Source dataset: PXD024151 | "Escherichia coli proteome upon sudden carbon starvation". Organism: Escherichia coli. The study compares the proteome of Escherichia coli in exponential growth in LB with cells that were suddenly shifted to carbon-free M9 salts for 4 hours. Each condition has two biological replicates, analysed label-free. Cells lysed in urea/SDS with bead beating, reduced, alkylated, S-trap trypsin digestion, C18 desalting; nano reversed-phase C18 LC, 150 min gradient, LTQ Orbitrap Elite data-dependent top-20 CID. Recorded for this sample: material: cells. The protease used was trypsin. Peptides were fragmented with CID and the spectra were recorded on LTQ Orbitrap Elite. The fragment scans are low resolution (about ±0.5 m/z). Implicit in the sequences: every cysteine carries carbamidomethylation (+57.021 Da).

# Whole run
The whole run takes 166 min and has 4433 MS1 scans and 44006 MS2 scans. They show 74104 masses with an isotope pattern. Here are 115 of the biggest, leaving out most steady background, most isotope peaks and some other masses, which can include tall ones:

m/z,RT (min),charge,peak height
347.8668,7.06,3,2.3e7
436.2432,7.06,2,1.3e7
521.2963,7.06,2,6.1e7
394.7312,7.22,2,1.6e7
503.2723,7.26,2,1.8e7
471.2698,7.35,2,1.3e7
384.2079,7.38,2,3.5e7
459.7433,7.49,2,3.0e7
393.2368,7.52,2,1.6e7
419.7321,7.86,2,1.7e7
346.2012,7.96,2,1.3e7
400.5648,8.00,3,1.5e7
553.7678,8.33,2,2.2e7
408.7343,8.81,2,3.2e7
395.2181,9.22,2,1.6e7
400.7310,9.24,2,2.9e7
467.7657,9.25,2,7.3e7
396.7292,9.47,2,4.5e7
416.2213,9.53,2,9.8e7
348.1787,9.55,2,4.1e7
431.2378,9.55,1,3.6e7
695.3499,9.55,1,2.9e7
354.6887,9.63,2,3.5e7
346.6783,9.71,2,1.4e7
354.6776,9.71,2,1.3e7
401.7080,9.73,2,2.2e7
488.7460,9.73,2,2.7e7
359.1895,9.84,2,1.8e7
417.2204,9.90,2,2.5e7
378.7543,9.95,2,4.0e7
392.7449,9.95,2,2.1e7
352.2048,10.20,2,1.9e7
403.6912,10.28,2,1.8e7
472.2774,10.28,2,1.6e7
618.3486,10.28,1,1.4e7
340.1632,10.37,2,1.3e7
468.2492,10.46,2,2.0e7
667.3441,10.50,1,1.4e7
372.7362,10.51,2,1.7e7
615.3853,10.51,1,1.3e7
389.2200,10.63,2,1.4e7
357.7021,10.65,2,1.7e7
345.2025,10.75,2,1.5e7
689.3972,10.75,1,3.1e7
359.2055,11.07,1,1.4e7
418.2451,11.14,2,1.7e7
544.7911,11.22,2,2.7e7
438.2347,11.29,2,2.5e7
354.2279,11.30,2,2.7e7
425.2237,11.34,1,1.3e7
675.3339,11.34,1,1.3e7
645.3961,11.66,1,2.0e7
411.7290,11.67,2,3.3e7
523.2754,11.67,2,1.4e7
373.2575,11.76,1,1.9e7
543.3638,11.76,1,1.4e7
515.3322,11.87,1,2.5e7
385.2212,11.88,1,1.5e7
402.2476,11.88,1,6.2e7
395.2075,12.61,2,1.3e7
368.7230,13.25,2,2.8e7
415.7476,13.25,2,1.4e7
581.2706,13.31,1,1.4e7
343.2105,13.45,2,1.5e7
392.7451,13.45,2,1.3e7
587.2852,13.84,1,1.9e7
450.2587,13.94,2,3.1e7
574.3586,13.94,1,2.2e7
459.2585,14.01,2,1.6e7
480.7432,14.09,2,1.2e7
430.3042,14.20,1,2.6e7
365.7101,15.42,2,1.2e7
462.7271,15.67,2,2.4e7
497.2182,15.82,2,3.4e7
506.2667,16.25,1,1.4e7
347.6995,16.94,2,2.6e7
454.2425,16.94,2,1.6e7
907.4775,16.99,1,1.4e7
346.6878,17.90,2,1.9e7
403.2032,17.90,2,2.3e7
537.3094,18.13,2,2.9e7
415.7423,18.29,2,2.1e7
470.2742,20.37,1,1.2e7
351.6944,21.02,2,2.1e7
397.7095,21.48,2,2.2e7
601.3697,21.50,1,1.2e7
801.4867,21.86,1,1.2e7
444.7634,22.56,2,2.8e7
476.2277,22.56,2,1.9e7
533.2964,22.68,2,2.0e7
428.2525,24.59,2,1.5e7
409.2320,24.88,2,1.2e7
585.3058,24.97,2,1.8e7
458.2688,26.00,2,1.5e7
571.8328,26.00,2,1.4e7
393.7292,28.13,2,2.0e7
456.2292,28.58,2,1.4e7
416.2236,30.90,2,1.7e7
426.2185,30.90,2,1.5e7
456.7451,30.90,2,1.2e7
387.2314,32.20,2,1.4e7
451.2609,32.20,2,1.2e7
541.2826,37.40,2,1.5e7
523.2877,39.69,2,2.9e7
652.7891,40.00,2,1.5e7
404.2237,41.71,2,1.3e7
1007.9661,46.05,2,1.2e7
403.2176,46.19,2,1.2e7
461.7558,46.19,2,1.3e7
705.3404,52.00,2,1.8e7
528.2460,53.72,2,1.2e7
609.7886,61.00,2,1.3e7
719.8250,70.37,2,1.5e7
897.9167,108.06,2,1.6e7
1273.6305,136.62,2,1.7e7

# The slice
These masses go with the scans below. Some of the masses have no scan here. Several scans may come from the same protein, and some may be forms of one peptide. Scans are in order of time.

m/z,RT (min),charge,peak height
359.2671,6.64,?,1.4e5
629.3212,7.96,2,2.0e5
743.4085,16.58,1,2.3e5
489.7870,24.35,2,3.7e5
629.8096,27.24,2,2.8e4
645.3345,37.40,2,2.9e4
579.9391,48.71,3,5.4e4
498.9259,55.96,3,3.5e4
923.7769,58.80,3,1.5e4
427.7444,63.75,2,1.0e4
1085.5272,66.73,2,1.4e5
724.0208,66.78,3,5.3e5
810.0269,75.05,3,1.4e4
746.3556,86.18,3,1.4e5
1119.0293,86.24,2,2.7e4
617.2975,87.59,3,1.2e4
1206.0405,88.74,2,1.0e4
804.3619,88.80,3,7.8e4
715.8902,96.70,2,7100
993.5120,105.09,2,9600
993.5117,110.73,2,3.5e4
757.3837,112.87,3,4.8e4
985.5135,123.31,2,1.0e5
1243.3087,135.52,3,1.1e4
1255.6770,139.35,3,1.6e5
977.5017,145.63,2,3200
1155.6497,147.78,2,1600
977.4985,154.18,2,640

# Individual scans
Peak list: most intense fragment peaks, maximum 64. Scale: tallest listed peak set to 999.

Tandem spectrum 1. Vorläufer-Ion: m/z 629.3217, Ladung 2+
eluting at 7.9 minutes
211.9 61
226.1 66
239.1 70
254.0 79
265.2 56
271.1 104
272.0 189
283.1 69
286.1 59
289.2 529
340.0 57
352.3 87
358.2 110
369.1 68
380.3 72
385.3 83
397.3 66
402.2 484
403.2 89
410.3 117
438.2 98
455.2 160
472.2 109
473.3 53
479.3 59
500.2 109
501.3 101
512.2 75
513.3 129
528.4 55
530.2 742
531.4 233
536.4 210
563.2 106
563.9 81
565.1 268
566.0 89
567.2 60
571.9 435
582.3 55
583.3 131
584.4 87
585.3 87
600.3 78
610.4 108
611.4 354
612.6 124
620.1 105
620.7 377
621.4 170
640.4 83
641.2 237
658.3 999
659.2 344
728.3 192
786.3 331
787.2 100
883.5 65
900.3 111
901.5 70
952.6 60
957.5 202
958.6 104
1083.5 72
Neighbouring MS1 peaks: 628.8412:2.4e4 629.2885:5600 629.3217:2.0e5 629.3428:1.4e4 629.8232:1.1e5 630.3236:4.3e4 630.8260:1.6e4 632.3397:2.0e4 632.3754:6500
Top candidate: DANGNKQQINR
Chance of being right: 0.99
From: Uncharacterized lipoprotein YgdI (ygdI, P65292)
Labelled peaks: 271.1 -> y2-H2O, 272.0 -> y2-NH3, 283.1 -> b3-H2O, 289.2 -> y2, 340.0 -> b4-H2O, 358.2 -> b4, 402.2 -> y3, 403.2 -> y3 iso1, 455.2 -> b5-NH3, 472.2 -> b5, 479.3 -> y8++, 512.2 -> y4-H2O, 513.3 -> y4-NH3, 530.2 -> y4, 536.4 -> y9++, 571.9 -> y10++, 582.3 -> b6-H2O, 600.3 -> b6, 620.7 -> parent-H2O++, 641.2 -> y5-NH3, 658.3 -> y5, 659.2 -> y5 iso1, 728.3 -> b7, 786.3 -> y6, 787.2 -> y6 iso1, 883.5 -> y7-NH3, 900.3 -> y7, 901.5 -> y7 iso1, 957.5 -> y8, 958.6 -> y8 iso1, 1083.5 -> b10

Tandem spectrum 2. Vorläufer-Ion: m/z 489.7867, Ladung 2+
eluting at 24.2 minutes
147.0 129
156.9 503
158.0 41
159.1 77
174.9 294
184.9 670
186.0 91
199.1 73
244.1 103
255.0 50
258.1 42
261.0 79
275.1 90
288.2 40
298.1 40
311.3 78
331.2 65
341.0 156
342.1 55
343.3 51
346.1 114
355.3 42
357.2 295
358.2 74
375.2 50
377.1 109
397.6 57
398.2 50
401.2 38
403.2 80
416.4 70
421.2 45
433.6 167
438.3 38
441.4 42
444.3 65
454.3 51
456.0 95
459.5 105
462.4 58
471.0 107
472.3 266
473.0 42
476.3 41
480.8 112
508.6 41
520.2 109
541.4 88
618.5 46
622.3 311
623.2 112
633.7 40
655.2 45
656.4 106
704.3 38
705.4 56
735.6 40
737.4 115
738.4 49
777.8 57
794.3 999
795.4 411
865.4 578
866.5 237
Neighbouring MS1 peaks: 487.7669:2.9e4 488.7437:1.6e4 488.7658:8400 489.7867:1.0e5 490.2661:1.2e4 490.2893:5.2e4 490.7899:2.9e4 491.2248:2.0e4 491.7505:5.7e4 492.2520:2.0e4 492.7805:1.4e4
Top candidate: IAGDYIAKK
Chance of being right: 0.99
From: Ribose import binding protein RbsB (rbsB, P02925)
Labelled peaks: 147.0 -> y1, 156.9 -> a2, 184.9 -> b2, 258.1 -> y2-NH3, 275.1 -> y2, 346.1 -> y3, 357.2 -> b4, 358.2 -> b4 iso1, 397.6 -> y7++, 480.8 -> parent-H2O++, 520.2 -> b5, 622.3 -> y5, 623.2 -> y5 iso1, 704.3 -> b7, 737.4 -> y6, 738.4 -> y6 iso1, 794.3 -> y7, 795.4 -> y7 iso1, 865.4 -> y8, 866.5 -> y8 iso1

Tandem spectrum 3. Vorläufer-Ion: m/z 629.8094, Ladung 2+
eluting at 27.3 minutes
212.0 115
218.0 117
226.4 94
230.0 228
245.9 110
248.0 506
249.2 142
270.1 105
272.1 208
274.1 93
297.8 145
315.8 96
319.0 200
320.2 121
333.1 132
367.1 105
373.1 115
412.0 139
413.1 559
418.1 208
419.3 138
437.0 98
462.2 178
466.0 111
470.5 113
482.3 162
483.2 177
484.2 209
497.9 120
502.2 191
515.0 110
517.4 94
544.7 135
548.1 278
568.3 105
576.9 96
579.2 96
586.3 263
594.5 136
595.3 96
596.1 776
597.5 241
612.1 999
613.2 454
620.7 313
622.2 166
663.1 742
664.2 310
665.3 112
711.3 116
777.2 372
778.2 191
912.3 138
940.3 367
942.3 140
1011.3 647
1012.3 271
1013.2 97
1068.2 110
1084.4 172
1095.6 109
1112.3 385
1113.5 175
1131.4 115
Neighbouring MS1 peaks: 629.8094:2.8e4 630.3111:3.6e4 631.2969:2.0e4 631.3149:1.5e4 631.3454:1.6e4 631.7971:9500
Top candidate: RYVEDNYATK
Chance of being right: 0.99
From: Acetate kinase (ackA, P0A6A5)
Labelled peaks: 230.0 -> y2-H2O, 248.0 -> y2, 319.0 -> y3, 548.1 -> b4, 596.1 -> y5, 620.7 -> parent-H2O++, 663.1 -> b5, 664.2 -> b5 iso1, 711.3 -> y6, 777.2 -> b6, 778.2 -> b6 iso1, 912.3 -> a7, 940.3 -> b7, 1011.3 -> b8, 1012.3 -> b8 iso1, 1112.3 -> b9

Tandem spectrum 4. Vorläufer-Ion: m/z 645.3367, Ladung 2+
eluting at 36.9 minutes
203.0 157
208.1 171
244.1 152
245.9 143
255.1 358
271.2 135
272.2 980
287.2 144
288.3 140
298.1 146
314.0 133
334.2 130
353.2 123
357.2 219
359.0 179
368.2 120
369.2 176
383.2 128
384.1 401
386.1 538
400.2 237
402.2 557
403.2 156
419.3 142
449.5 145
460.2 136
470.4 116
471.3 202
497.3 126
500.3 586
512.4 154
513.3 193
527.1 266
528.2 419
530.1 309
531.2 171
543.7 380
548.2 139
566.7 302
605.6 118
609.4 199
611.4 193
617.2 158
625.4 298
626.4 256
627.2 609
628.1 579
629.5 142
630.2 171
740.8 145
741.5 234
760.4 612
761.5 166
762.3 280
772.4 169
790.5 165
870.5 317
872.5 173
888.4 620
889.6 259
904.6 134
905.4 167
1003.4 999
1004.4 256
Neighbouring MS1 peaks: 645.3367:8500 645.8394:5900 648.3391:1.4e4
Top candidate: GTKDQIFNNPR
Chance of being right: 0.99
From: Dipeptide transport ATP-binding protein DppF (dppF, P37313)
Labelled peaks: 272.2 -> y2, 287.2 -> b3, 368.2 -> y3-H2O, 369.2 -> y3-NH3, 384.1 -> b4-H2O, 386.1 -> y3, 402.2 -> b4, 403.2 -> b4 iso1, 500.3 -> y4, 530.1 -> b5, 566.7 -> y9++, 625.4 -> b6-H2O, 760.4 -> y6, 761.5 -> y6 iso1, 772.4 -> b7-H2O, 790.5 -> b7, 888.4 -> y7, 889.6 -> y7 iso1, 904.6 -> b8, 1003.4 -> y8, 1004.4 -> y8 iso1

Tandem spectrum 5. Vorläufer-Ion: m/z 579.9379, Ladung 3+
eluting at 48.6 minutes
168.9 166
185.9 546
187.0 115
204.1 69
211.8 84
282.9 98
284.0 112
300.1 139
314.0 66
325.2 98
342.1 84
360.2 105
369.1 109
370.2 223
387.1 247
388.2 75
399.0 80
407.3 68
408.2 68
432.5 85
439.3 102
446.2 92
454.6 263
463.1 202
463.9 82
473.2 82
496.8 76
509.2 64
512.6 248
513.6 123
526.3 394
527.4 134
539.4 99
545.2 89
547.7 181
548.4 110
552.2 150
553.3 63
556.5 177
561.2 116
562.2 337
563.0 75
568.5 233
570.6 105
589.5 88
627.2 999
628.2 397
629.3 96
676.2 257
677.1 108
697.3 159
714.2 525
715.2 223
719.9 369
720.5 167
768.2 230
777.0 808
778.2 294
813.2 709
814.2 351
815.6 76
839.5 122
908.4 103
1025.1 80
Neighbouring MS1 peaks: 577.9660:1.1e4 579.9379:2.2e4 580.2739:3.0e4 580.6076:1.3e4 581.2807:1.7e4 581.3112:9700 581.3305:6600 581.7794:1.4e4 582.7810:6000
Top candidate: ANNSGRNPNWTSYEK
Chance of being right: 0.99
From: Serine/threonine kinase YeaG (yeaG, P0ACY5)
Labelled peaks: 168.9 -> b2-NH3, 185.9 -> b2, 282.9 -> b3-NH3, 300.1 -> b3, 314.0 -> y5++, 369.1 -> b4-H2O, 387.1 -> b4, 388.2 -> b4 iso1, 407.3 -> y6++, 432.5 -> y10+++, 439.3 -> y3, 463.1 -> b9++, 509.2 -> y4-NH3, 526.3 -> y4, 527.4 -> y4 iso1, 556.5 -> b10++ or y14+++, 627.2 -> y5, 628.2 -> y5 iso1, 676.2 -> y11++, 714.2 -> b7, 715.2 -> b7 iso1, 719.9 -> y12++, 777.0 -> y13++, 813.2 -> y6, 814.2 -> y6 iso1

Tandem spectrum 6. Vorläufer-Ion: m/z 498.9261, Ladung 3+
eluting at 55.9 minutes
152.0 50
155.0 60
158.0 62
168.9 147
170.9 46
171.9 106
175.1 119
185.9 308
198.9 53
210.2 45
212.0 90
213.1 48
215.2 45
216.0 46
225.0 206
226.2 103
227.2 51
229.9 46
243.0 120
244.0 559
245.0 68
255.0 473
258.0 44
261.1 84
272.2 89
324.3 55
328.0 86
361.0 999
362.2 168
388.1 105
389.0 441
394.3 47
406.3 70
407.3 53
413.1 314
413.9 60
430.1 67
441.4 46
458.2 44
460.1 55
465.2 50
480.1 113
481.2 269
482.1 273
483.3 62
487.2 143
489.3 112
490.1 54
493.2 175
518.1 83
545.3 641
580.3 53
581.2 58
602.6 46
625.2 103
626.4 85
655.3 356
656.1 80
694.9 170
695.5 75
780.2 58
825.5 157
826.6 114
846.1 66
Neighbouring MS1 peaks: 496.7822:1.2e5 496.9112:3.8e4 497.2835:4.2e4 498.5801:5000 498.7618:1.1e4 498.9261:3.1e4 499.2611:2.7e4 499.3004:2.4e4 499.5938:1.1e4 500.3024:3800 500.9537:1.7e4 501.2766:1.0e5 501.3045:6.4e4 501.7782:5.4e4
Top candidate: ANGYSELEISQKR
Chance of being right: 0.99
From: Carboxy-S-adenosyl-L-methionine synthase (cmoA, Q8XCH6)
Labelled peaks: 175.1 -> y1, 185.9 -> b2, 225.0 -> b3-H2O, 243.0 -> b3, 388.1 -> b4-H2O, 389.0 -> b4-NH3, 406.3 -> b4, 413.1 -> y3-H2O, 480.1 -> b9-H2O++, 489.3 -> b9++, 518.1 -> y4, 545.3 -> y9++, 655.3 -> y11++

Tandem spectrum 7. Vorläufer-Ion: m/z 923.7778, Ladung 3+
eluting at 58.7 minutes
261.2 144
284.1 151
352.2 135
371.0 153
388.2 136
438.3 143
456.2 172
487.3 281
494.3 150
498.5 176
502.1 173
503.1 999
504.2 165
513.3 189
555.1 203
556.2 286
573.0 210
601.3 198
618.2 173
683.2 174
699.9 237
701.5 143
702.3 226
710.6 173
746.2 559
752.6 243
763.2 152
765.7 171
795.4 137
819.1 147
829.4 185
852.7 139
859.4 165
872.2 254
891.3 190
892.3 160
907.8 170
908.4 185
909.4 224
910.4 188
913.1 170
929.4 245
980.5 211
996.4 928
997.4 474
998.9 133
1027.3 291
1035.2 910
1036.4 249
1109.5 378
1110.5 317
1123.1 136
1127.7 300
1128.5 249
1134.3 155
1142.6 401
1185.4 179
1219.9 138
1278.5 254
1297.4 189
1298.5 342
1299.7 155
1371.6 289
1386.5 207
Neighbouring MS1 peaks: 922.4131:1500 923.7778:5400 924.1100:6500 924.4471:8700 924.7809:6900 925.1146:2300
Top candidate: TIVSDGKPQTDNDTGMISYKDANGNK
Chance of being right: 0.99
From: Uncharacterized lipoprotein YgdI (ygdI, P65292)
Labelled peaks: 261.2 -> y2, 503.1 -> y5, 504.2 -> y5 iso1, 555.1 -> b6-H2O or y10++, 573.0 -> b6, 601.3 -> y6-NH3, 618.2 -> y6, 683.2 -> b7-H2O, 699.9 -> y13++, 701.5 -> b7, 746.2 -> y7, 765.7 -> b15++, 852.7 -> y24+++, 872.2 -> y16++, 891.3 -> y8-H2O, 908.4 -> b9-H2O, 909.4 -> y8, 996.4 -> y9, 997.4 -> y9 iso1, 1027.3 -> b10, 1035.2 -> y19++, 1109.5 -> y10, 1110.5 -> y10 iso1, 1127.7 -> y21++, 1134.3 -> b21++, 1142.6 -> b11, 1185.4 -> y22++, 1278.5 -> y24++, 1297.4 -> y12, 1371.6 -> b13

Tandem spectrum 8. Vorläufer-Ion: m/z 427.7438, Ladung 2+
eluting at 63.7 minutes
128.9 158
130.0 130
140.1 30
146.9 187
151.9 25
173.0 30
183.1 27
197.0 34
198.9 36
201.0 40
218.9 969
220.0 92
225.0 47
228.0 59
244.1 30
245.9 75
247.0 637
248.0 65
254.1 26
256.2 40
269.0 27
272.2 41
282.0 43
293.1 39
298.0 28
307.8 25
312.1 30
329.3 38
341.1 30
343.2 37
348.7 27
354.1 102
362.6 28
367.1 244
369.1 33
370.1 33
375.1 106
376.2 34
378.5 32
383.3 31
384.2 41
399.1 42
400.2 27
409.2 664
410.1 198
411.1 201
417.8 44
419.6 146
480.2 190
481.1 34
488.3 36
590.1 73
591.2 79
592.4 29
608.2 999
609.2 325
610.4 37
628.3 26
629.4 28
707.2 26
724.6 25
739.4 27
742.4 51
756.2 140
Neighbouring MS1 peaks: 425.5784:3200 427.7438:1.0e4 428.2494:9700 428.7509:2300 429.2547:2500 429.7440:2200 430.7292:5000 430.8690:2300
Top candidate: FVQLGYK
Chance of being right: 0.99
From: Uncharacterized metal-dependent hydrolase YjjV (yjjV, P39408)
Labelled peaks: 146.9 -> y1, 218.9 -> a2, 247.0 -> b2, 354.1 -> y6++, 367.1 -> y3, 375.1 -> b3, 376.2 -> b3 iso1, 419.6 -> parent-NH3++, 480.2 -> y4, 481.1 -> y4 iso1, 488.3 -> b4, 591.2 -> y5-NH3, 608.2 -> y5, 609.2 -> y5 iso1, 707.2 -> y6

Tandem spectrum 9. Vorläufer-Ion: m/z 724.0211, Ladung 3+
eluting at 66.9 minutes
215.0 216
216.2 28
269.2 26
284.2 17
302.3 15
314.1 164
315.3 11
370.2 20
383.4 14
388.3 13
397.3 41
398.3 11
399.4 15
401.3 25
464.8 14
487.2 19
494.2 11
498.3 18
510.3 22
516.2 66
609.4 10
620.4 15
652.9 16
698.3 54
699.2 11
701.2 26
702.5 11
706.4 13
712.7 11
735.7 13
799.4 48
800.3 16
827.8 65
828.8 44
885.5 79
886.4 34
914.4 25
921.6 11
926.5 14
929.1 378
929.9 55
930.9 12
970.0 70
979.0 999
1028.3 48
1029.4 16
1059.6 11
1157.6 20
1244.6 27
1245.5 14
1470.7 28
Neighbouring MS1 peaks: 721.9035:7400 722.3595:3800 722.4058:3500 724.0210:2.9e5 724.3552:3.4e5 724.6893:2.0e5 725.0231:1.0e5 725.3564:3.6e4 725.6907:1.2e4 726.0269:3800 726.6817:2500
Against scan 7, this peptide measures about 599.27 Da lighter. Recurring here: scan 7's b7. Moved by the same mass, divided by the ion's charge: that scan's y9 to 397.3 (y3 here), y10 to 510.3 (y4 here), y12 to 698.3 (y6 here), y21++ to 827.8 (y15++ here), y22++ to 885.5 (y16++ here).
Top candidate: TIVSDGKPQTDNDTGMISYK
Chance of being right: 0.99
From: Uncharacterized lipoprotein YgdI (ygdI, P65292)
Labelled peaks: 215.0 -> b2, 314.1 -> b3, 397.3 -> y3, 398.3 -> y3 iso1, 401.3 -> b4, 510.3 -> y4, 516.2 -> b5, 698.3 -> y6, 699.2 -> y6 iso1, 701.2 -> b7, 827.8 -> y15++, 885.5 -> y16++, 914.4 -> y8, 929.1 -> y17++, 1028.3 -> y9, 1029.4 -> y9 iso1, 1244.6 -> y11, 1245.5 -> y11 iso1

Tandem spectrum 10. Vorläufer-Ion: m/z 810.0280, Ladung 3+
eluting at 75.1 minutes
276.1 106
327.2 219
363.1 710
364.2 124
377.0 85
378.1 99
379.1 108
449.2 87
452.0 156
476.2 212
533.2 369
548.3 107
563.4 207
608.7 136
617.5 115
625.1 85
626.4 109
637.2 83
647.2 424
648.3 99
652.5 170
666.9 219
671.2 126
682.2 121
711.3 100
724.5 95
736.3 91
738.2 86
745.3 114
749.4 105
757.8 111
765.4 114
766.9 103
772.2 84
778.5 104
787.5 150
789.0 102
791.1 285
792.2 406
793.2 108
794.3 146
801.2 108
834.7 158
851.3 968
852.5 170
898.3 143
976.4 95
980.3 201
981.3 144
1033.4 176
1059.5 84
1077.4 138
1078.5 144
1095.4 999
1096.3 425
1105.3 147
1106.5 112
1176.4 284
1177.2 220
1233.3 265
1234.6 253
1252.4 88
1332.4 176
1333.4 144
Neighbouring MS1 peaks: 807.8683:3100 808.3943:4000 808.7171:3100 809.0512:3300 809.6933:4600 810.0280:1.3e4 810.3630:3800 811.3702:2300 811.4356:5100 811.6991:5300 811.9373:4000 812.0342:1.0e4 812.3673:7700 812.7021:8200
Top candidate: SYQEYRDYAGVDEGM[Oxidation]NGLSTR at M+1
Chance of being right: 0.99
From: Serine/threonine kinase YeaG (yeaG, P0ACY5)
Labelled peaks: 276.1 -> y2, 363.1 -> y3, 364.2 -> y3 iso1, 379.1 -> b3, 476.2 -> y4, 533.2 -> y5, 548.3 -> y10++, 626.4 -> y12++, 647.2 -> y6, 648.3 -> y6 iso1, 666.9 -> b11++, 671.2 -> b5, 724.5 -> b12++, 789.0 -> b13++, 792.2 -> y15-H2O++ or y15-NH3++, 794.3 -> y7, 801.2 -> y15++, 851.3 -> y8, 852.5 -> y8 iso1, 976.4 -> b17++, 980.3 -> y9, 981.3 -> y9 iso1, 1095.4 -> y10, 1096.3 -> y10 iso1, 1105.3 -> b8, 1106.5 -> b8 iso1, 1176.4 -> b9, 1177.2 -> b9 iso1, 1233.3 -> b10

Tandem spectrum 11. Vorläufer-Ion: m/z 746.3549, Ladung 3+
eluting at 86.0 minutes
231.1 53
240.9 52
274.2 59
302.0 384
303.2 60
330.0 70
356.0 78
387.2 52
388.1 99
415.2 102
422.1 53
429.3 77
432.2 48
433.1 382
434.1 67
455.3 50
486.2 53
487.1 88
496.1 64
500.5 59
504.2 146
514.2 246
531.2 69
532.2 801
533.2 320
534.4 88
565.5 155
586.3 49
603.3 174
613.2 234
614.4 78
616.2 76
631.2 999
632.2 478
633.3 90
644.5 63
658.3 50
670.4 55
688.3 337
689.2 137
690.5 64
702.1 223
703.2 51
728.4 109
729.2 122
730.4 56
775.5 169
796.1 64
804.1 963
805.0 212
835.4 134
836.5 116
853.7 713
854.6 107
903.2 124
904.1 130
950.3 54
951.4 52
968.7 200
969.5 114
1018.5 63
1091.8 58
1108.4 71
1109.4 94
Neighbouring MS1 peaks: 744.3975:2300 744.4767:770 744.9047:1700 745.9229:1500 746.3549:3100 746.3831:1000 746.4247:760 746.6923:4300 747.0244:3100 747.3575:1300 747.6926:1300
Top candidate: SDVMVVGFDGTPDGEKAVNDGK
Chance of being right: 0.99
From: Ribose import binding protein RbsB (rbsB, P02925)
Labelled peaks: 274.2 -> a3, 302.0 -> b3, 415.2 -> y4-H2O or b4-H2O, 433.1 -> y4 or b4, 504.2 -> a5 or b10++, 514.2 -> b5-H2O or y5-H2O, 532.2 -> y5 or b5, 565.5 -> y11++, 603.3 -> y6, 613.2 -> b6-H2O, 614.4 -> b6-H2O iso1, 631.2 -> b6, 632.2 -> b6 iso1, 688.3 -> b7, 702.1 -> y14++, 775.5 -> y15++, 804.1 -> y16++, 835.4 -> b8, 853.7 -> y17++ or b17++, 903.2 -> y18++ or b18++, 950.3 -> b9, 968.7 -> y19++, 1108.4 -> b11

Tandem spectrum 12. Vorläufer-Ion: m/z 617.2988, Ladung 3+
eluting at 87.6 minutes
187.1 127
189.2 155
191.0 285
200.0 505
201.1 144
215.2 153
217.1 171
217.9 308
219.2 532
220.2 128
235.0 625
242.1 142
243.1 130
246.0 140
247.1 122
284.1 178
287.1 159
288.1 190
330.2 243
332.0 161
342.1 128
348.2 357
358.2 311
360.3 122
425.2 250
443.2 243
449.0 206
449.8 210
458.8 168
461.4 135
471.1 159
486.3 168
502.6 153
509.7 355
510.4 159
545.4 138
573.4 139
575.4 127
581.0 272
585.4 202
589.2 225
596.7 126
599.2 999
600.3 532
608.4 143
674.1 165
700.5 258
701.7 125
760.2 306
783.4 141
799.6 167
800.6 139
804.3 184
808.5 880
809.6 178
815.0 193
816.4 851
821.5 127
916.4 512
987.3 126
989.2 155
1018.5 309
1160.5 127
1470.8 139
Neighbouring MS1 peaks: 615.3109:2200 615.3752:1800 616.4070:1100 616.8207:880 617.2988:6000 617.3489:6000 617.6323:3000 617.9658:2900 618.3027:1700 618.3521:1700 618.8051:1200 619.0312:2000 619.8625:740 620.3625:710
Top candidate: SM[Oxidation]LENVMLTDSVETHK
Chance of being right: 0.65
Other candidates: SMLENVM[Oxidation]LTDSVETHK, probability 0.35
The peaks do not settle the modification site.
From: Carboxy-S-adenosyl-L-methionine synthase (cmoA, Q8XCH6)
Labelled peaks (first sequence): 217.1 -> b2-H2O, 235.0 -> b2, 284.1 -> y2, 330.2 -> b3-H2O, 348.2 -> b3, 449.8 -> y8-H2O++, 581.0 -> y10++, 700.5 -> y6, 701.7 -> y6 iso1, 799.6 -> y14-H2O++, 804.3 -> b7-NH3, 808.5 -> y14++, 821.5 -> b7, 916.4 -> y8, 1160.5 -> y10

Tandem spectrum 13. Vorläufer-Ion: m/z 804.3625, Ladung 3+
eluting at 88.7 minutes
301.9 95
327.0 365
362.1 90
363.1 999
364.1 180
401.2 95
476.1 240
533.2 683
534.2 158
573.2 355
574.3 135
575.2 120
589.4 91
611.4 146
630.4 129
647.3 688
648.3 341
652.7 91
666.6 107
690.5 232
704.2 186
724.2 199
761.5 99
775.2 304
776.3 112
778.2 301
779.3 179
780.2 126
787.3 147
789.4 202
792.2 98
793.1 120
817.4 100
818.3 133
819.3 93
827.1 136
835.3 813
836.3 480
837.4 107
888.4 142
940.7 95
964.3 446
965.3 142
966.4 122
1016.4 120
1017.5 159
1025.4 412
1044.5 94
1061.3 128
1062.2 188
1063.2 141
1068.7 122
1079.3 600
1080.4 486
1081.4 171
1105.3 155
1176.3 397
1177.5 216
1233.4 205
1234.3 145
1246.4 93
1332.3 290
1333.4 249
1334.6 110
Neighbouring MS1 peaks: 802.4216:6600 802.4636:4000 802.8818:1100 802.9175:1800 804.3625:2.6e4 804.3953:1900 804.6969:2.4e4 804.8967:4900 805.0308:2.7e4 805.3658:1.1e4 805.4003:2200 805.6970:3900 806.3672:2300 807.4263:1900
Top candidate: SYQEYRDYAGVDEGMNGLSTR
Chance of being right: 0.98
From: Serine/threonine kinase YeaG (yeaG, P0ACY5)
Labelled peaks: 363.1 -> y3, 364.1 -> y3 iso1, 476.1 -> y4, 533.2 -> y5, 534.2 -> y5 iso1, 647.3 -> y6, 648.3 -> y6 iso1, 666.6 -> b11++, 724.2 -> b12++, 775.2 -> y20+++, 778.2 -> y7, 779.3 -> y7 iso1, 817.4 -> b14++, 827.1 -> b6, 835.3 -> y8, 836.3 -> y8 iso1, 964.3 -> y9, 965.3 -> y9 iso1, 1025.4 -> b18++, 1079.3 -> y10, 1080.4 -> y10 iso1, 1105.3 -> b8, 1176.3 -> b9, 1177.5 -> b9 iso1, 1233.4 -> b10, 1234.3 -> b10 iso1

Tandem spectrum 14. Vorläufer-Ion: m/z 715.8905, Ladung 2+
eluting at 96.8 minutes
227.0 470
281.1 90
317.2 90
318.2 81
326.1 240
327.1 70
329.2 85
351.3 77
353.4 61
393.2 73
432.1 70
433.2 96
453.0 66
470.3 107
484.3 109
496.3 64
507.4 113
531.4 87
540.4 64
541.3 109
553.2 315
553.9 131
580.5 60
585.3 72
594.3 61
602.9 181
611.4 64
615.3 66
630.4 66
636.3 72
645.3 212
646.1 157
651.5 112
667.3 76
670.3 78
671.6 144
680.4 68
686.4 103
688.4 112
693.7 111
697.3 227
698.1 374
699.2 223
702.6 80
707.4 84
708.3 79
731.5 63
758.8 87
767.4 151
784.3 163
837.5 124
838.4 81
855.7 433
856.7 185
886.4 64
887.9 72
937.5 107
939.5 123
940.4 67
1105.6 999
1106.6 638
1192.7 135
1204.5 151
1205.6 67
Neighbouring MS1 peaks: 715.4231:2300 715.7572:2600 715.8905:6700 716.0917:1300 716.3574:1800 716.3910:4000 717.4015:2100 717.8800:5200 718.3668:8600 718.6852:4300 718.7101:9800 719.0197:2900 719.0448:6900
Top candidate: IIVPATEAENFAR
Chance of being right: 0.99
From: Uncharacterized metal-dependent hydrolase YjjV (yjjV, P39408)
Labelled peaks: 227.0 -> b2, 326.1 -> b3, 393.2 -> y3, 553.2 -> y10++, 602.9 -> y11++, 636.3 -> y5, 767.4 -> a8, 937.5 -> y8, 1105.6 -> y10, 1106.6 -> y10 iso1, 1204.5 -> y11, 1205.6 -> y11 iso1

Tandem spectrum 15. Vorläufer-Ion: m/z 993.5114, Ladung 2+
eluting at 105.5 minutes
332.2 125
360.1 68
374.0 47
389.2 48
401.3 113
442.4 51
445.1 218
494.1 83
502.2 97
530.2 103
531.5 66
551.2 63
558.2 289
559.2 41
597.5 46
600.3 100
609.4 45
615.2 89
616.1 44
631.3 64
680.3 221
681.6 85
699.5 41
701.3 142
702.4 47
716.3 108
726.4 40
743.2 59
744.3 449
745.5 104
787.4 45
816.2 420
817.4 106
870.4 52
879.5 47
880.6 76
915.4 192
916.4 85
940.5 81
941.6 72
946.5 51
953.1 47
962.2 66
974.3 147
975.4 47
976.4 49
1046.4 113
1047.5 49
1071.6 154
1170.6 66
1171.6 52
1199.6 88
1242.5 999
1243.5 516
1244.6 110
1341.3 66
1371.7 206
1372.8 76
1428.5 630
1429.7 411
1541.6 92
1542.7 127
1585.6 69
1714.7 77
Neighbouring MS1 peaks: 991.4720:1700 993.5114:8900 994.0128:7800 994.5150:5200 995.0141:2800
Top candidate: LLM[Oxidation]AIGEPVMVDTAQEPR
Chance of being right: 0.99
From: Serine/threonine kinase YeaG (yeaG, P0ACY5)
Labelled peaks: 374.0 -> b3, 401.3 -> y3, 445.1 -> b4, 530.2 -> a5, 558.2 -> b5, 559.2 -> b5 iso1, 600.3 -> y5, 615.2 -> b6, 616.1 -> b6 iso1, 701.3 -> y6, 702.4 -> y6 iso1, 716.3 -> a7, 726.4 -> b7-H2O, 744.3 -> b7, 745.5 -> b7 iso1, 816.2 -> y7, 817.4 -> y7 iso1, 880.6 -> y16++, 915.4 -> y8, 916.4 -> y8 iso1, 940.5 -> b9, 1046.4 -> y9, 1047.5 -> y9 iso1, 1071.6 -> b10, 1170.6 -> b11, 1171.6 -> b11 iso1, 1242.5 -> y11, 1243.5 -> y11 iso1, 1371.7 -> y12, 1372.8 -> y12 iso1, 1428.5 -> y13, 1429.7 -> y13 iso1, 1541.6 -> y14, 1585.6 -> b15, 1714.7 -> b16

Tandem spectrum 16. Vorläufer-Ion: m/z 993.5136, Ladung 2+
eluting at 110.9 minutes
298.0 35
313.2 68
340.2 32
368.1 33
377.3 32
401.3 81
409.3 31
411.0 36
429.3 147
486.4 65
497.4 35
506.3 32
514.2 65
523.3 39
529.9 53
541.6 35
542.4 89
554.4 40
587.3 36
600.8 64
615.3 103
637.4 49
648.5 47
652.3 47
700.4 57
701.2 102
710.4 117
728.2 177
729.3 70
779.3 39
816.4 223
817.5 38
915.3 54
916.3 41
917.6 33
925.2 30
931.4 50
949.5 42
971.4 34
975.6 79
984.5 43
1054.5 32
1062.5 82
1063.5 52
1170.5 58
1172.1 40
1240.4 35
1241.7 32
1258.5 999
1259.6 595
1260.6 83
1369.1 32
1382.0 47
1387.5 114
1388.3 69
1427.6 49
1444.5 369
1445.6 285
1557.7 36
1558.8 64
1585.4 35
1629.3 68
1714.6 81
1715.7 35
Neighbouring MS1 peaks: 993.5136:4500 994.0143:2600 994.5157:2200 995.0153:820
Same precursor as scan 15, but 5 min later. A modification may sit on another residue here, which would move the fragments between the two sites. Shared peaks include that scan's b11, b16, y6, y7 and y8.
Top candidate: LLMAIGEPVM[Oxidation]VDTAQEPR
Chance of being right: 0.99
From: Serine/threonine kinase YeaG (yeaG, P0ACY5)
Labelled peaks: 340.2 -> b3-H2O, 401.3 -> y3 or a4, 429.3 -> b4, 542.4 -> b5, 700.4 -> a7, 701.2 -> y6, 710.4 -> b7-H2O, 728.2 -> b7, 729.3 -> b7 iso1, 779.3 -> y14++, 816.4 -> y7, 817.5 -> y7 iso1, 915.3 -> y8, 984.5 -> parent-H2O++, 1062.5 -> y9, 1063.5 -> y9 iso1, 1170.5 -> b11, 1258.5 -> y11, 1259.6 -> y11 iso1, 1387.5 -> y12, 1388.3 -> y12 iso1, 1427.6 -> y13-NH3, 1444.5 -> y13, 1445.6 -> y13 iso1, 1557.7 -> y14, 1714.6 -> b16, 1715.7 -> b16 iso1

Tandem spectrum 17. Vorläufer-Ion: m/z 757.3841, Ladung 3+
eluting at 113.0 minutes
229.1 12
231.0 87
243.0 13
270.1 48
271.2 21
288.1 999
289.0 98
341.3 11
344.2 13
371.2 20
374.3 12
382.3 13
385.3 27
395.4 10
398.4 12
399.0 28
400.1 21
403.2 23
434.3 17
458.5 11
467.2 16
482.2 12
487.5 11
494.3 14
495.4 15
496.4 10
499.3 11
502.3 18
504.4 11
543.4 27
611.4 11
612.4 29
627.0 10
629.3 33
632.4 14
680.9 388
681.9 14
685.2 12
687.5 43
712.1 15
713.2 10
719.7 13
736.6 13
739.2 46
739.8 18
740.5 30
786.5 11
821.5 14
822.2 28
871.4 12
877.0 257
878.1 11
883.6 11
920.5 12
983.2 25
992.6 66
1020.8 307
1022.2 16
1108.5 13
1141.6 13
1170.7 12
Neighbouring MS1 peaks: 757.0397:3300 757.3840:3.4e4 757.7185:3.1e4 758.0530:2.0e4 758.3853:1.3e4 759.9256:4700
Top candidate: TEPGDENNQDISALVGKVDIR
Chance of being right: 0.90
From: Serine/threonine kinase YeaG (yeaG, P0ACY5)
Labelled peaks: 231.0 -> b2, 270.1 -> y2-H2O, 288.1 -> y2, 403.2 -> y3, 612.4 -> y5-H2O, 629.3 -> b6, 680.9 -> y19+++, 687.5 -> y6, 877.0 -> y16-H2O++, 983.2 -> b19-H2O++, 1020.8 -> y19++

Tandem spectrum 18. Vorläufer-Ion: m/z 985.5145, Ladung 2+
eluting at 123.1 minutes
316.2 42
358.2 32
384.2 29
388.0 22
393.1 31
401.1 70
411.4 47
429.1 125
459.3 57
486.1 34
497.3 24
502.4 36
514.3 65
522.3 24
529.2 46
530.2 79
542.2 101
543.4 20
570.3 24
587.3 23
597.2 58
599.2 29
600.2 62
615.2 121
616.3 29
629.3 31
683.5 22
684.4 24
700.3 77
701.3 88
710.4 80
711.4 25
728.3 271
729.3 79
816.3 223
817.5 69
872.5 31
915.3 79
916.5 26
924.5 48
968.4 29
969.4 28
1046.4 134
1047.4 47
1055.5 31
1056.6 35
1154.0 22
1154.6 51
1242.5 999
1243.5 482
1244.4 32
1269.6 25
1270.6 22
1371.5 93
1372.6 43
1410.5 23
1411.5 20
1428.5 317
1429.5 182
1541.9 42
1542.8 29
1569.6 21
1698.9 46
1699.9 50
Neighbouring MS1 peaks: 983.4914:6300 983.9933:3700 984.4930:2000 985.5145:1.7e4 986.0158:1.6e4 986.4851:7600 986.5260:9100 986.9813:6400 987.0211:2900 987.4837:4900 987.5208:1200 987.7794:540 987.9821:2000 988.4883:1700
Compared with scan 15, this peptide measures about 15.99 Da lighter. The peaks in common include that scan's y5, y6, y7, y8, y9, y11, y12 and y13. Moved by the same mass: that scan's b3 to 358.2, b4 to 429.1, b5 to 542.2, b6 to 599.2, b7 to 728.3.
Top candidate: LLMAIGEPVMVDTAQEPR
Chance of being right: 0.99
From: Serine/threonine kinase YeaG (yeaG, P0ACY5)
Labelled peaks: 358.2 -> b3, 429.1 -> b4, 514.3 -> a5, 529.2 -> y4, 542.2 -> b5, 543.4 -> b5 iso1, 599.2 -> b6, 600.2 -> y5, 700.3 -> a7, 701.3 -> y6, 710.4 -> b7-H2O, 711.4 -> b7-H2O iso1, 728.3 -> b7, 729.3 -> b7 iso1, 816.3 -> y7, 817.5 -> y7 iso1, 872.5 -> y16++, 915.3 -> y8, 916.5 -> y8 iso1, 924.5 -> b9, 1046.4 -> y9, 1047.4 -> y9 iso1, 1055.5 -> b10, 1154.6 -> b11, 1242.5 -> y11, 1243.5 -> y11 iso1, 1269.6 -> b12, 1270.6 -> b12 iso1, 1371.5 -> y12, 1372.6 -> y12 iso1, 1410.5 -> y13-H2O, 1428.5 -> y13, 1429.5 -> y13 iso1, 1698.9 -> b16, 1699.9 -> b16 iso1

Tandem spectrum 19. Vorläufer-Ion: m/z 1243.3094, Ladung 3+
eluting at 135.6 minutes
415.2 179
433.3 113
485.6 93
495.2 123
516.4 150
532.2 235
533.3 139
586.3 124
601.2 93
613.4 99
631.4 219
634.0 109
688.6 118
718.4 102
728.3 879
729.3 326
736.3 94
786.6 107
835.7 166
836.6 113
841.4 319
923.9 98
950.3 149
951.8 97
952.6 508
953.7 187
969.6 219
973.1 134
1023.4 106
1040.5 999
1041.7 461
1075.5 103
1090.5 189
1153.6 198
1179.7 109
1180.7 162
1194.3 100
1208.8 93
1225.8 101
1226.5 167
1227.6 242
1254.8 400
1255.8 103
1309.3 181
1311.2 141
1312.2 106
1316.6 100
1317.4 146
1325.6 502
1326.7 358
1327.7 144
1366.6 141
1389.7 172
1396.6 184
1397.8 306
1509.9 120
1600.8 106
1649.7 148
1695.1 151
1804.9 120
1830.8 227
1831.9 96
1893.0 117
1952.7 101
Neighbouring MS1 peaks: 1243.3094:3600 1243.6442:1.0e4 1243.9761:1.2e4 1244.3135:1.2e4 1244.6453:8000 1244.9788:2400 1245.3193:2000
Top candidate: SDVMVVGFDGTPDGEKAVNDGKLAATIAQLPDQIGAK
Chance of being right: 0.99
From: Ribose import binding protein RbsB (rbsB, P02925)
Labelled peaks: 415.2 -> b4-H2O, 433.3 -> b4, 485.6 -> y9++, 516.4 -> y5, 532.2 -> b5, 613.4 -> y6-H2O or b6-H2O, 631.4 -> y6 or b6, 728.3 -> y7, 729.3 -> y7 iso1, 841.4 -> y8, 950.3 -> b9, 952.6 -> y9-NH3, 953.7 -> y9-NH3 iso1, 969.6 -> y9, 1040.5 -> y10, 1041.7 -> y10 iso1, 1090.5 -> b11-H2O, 1153.6 -> y11, 1254.8 -> y12, 1255.8 -> y12 iso1, 1311.2 -> y26++, 1325.6 -> y13, 1326.7 -> y13 iso1, 1389.7 -> y28++, 1396.6 -> y14, 1509.9 -> y15, 1695.1 -> y17, 1804.9 -> b18

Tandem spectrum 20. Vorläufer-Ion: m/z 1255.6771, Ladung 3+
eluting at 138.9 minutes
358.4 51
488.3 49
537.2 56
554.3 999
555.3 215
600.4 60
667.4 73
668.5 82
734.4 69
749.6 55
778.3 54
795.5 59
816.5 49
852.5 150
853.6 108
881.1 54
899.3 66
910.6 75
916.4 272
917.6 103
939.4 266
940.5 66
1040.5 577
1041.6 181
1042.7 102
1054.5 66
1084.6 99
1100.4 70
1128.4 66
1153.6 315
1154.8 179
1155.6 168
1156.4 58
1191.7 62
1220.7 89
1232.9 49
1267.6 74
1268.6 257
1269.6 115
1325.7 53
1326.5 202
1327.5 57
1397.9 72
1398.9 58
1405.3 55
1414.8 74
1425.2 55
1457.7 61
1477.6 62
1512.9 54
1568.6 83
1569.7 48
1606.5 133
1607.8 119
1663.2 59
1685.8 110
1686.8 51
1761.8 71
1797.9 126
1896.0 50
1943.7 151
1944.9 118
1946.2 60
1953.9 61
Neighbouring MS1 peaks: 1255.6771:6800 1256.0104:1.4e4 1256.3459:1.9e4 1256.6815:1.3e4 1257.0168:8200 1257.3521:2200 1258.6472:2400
Top candidate: SKTIATENAPAAIGPYVQGVDLGNMIITSGQIPVNPK
Chance of being right: 0.99
From: 2-iminobutanoate/2-iminopropanoate deaminase (ridA, P0AF93)
Labelled peaks: 537.2 -> y5-NH3, 554.3 -> y5, 555.3 -> y5 iso1, 667.4 -> y6, 778.3 -> y7-NH3, 795.5 -> y7, 852.5 -> y8, 916.4 -> b9, 939.4 -> y9, 940.5 -> y9 iso1, 1040.5 -> y10, 1041.6 -> y10 iso1, 1084.6 -> b11, 1153.6 -> y11, 1220.7 -> y23++, 1268.6 -> b13, 1269.6 -> b13 iso1, 1325.7 -> b14, 1425.2 -> y28++, 1568.6 -> y15 or b16-NH3, 1606.5 -> b32++, 1896.0 -> y18

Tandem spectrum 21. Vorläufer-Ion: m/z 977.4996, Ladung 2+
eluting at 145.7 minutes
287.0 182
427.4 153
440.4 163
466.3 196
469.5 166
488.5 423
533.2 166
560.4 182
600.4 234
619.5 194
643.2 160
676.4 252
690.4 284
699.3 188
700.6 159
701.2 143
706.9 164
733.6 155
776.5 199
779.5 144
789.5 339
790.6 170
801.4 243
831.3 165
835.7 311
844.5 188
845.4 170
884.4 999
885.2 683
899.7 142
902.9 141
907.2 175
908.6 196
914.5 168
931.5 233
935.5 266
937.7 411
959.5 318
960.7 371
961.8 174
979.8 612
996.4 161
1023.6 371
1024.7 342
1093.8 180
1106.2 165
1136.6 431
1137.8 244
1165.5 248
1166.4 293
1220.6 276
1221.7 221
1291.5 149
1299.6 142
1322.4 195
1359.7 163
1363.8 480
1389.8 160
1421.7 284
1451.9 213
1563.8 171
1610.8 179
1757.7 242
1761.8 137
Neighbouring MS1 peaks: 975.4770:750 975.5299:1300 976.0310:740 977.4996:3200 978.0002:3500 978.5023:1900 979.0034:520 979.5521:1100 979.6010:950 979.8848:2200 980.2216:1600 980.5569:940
Top candidate: SVPGYSNIISM[Oxidation]IGMLAER
Chance of being right: 0.99
From: Carboxy-S-adenosyl-L-methionine synthase (cmoA, Q8XCH6)
Labelled peaks: 488.5 -> y4, 619.5 -> y5, 676.4 -> y6, 789.5 -> y7, 790.6 -> y7 iso1, 801.4 -> b8-NH3, 884.4 -> y16++, 914.5 -> b9-NH3, 931.5 -> b9, 1023.6 -> y9, 1136.6 -> y10, 1165.5 -> b11, 1363.8 -> y12, 1761.8 -> b17-H2O

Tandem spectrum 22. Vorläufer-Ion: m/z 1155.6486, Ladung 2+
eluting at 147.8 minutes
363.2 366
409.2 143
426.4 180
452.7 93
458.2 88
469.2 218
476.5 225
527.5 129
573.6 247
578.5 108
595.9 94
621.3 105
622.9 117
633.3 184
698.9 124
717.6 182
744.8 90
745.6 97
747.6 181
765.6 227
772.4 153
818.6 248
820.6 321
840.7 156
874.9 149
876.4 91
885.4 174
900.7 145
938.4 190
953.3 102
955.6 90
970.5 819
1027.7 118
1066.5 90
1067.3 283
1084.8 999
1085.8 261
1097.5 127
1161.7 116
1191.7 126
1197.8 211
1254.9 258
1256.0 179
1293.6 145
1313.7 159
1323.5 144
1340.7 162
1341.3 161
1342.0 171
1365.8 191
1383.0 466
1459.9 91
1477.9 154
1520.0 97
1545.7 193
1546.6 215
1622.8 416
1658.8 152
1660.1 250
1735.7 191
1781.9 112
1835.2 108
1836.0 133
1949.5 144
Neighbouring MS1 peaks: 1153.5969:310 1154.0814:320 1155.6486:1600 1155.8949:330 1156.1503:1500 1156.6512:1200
Top candidate: [Gln->pyro-Glu]-QALLDKIYQGLNPGGALVLSEK
Chance of being right: 0.99
From: Carboxy-S-adenosyl-L-methionine synthase (cmoA, Q8XCH6)
Labelled peaks: 363.2 -> y3, 409.2 -> b4, 476.5 -> y4, 747.6 -> b7-H2O, 765.6 -> b7, 900.7 -> a8, 970.5 -> y10, 1084.8 -> y11, 1197.8 -> y12, 1254.9 -> y13, 1256.0 -> y13 iso1, 1340.7 -> b12, 1365.8 -> y14-NH3, 1383.0 -> y14, 1477.9 -> b14-NH3, 1545.7 -> y15, 1546.6 -> y15 iso1, 1622.8 -> b16, 1658.8 -> y16, 1835.2 -> b18

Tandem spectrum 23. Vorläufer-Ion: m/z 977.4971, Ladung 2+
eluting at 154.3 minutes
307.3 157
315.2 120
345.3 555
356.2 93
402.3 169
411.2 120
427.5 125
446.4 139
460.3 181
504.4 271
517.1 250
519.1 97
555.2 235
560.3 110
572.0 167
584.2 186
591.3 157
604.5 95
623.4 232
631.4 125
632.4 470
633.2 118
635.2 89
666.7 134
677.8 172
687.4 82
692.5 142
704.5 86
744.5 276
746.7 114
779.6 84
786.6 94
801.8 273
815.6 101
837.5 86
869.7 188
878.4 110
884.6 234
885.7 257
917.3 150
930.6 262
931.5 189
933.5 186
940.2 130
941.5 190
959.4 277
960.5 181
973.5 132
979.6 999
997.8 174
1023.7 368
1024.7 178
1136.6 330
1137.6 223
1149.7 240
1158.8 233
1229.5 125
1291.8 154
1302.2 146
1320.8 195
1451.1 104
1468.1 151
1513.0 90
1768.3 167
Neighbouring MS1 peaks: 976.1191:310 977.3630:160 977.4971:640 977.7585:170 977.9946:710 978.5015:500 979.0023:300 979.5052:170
Same precursor as scan 21, but 9 min later. A modification may sit on another residue here, which would move the fragments between the two sites. The peaks in common include that scan's y9, y10 and y16++.
Top candidate: SVPGYSNIISMIGM[Oxidation]LAER
Chance of being right: 0.98
From: Carboxy-S-adenosyl-L-methionine synthase (cmoA, Q8XCH6)
Labelled peaks: 504.4 -> b5, 591.3 -> b6, 635.2 -> y5, 687.4 -> b7-H2O, 692.5 -> y6, 884.6 -> y16++, 1023.7 -> y9, 1024.7 -> y9 iso1, 1136.6 -> y10, 1137.6 -> y10 iso1, 1149.7 -> b11, 1451.1 -> y13

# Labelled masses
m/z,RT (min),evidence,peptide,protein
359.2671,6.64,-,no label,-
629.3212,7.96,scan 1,DANGNKQQINR,ygdI
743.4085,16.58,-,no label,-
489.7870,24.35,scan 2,IAGDYIAKK,rbsB
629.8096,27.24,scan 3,RYVEDNYATK,ackA
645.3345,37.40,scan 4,GTKDQIFNNPR,dppF
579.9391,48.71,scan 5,ANNSGRNPNWTSYEK,yeaG
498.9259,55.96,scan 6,ANGYSELEISQKR,cmoA
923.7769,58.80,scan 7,TIVSDGKPQTDNDTGMISYKDANGNK,ygdI
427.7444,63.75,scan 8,FVQLGYK,yjjV
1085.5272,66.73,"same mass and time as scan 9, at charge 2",TIVSDGKPQTDNDTGMISYK,ygdI
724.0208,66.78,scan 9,TIVSDGKPQTDNDTGMISYK,ygdI
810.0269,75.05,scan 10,SYQEYRDYAGVDEGM[Oxidation]NGLSTR at M+1,yeaG
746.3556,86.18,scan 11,SDVMVVGFDGTPDGEKAVNDGK,rbsB
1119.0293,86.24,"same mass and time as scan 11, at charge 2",SDVMVVGFDGTPDGEKAVNDGK,rbsB
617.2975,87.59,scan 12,SM[Oxidation]LENVMLTDSVETHK (site uncertain),cmoA
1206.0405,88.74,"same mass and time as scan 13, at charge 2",SYQEYRDYAGVDEGMNGLSTR,yeaG
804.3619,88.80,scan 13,SYQEYRDYAGVDEGMNGLSTR,yeaG
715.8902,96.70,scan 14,IIVPATEAENFAR,yjjV
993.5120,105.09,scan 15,LLM[Oxidation]AIGEPVMVDTAQEPR,yeaG
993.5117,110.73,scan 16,LLMAIGEPVM[Oxidation]VDTAQEPR,yeaG
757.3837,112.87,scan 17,TEPGDENNQDISALVGKVDIR,yeaG
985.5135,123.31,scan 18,LLMAIGEPVMVDTAQEPR,yeaG
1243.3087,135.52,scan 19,SDVMVVGFDGTPDGEKAVNDGKLAATIAQLPDQIGAK,rbsB
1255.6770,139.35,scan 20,SKTIATENAPAAIGPYVQGVDLGNMIITSGQIPVNPK,ridA
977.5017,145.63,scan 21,SVPGYSNIISM[Oxidation]IGMLAER,cmoA
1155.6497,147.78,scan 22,[Gln->pyro-Glu]-QALLDKIYQGLNPGGALVLSEK,cmoA
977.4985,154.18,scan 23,SVPGYSNIISMIGM[Oxidation]LAER,cmoA

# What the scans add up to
- Scans 1, 7 and 9: 3 peptides of Uncharacterized lipoprotein YgdI (ygdI, P65292). These scans cover residues 34-64 of its 75 residues.
- Scans 2, 11 and 19: 3 peptides of Ribose import binding protein RbsB (rbsB, P02925). These scans cover residues 136-144 and 232-268 of its 296 residues.
- Scans 5, 10, 13, 15, 16, 17 and 18: 4 peptides of Serine/threonine kinase YeaG (yeaG, P0ACY5). These scans cover residues 42-59, 212-232, 402-422 and 565-579 of its 644 residues.
- Scans 6, 12, 21, 22 and 23: 4 peptides of Carboxy-S-adenosyl-L-methionine synthase (cmoA, Q8XCH6). These scans cover residues 35-52, 144-165 and 187-215 of its 247 residues.
- Scans 8 and 14: 2 peptides of Uncharacterized metal-dependent hydrolase YjjV (yjjV, P39408). These scans cover residues 36-48 and 169-175 of its 259 residues.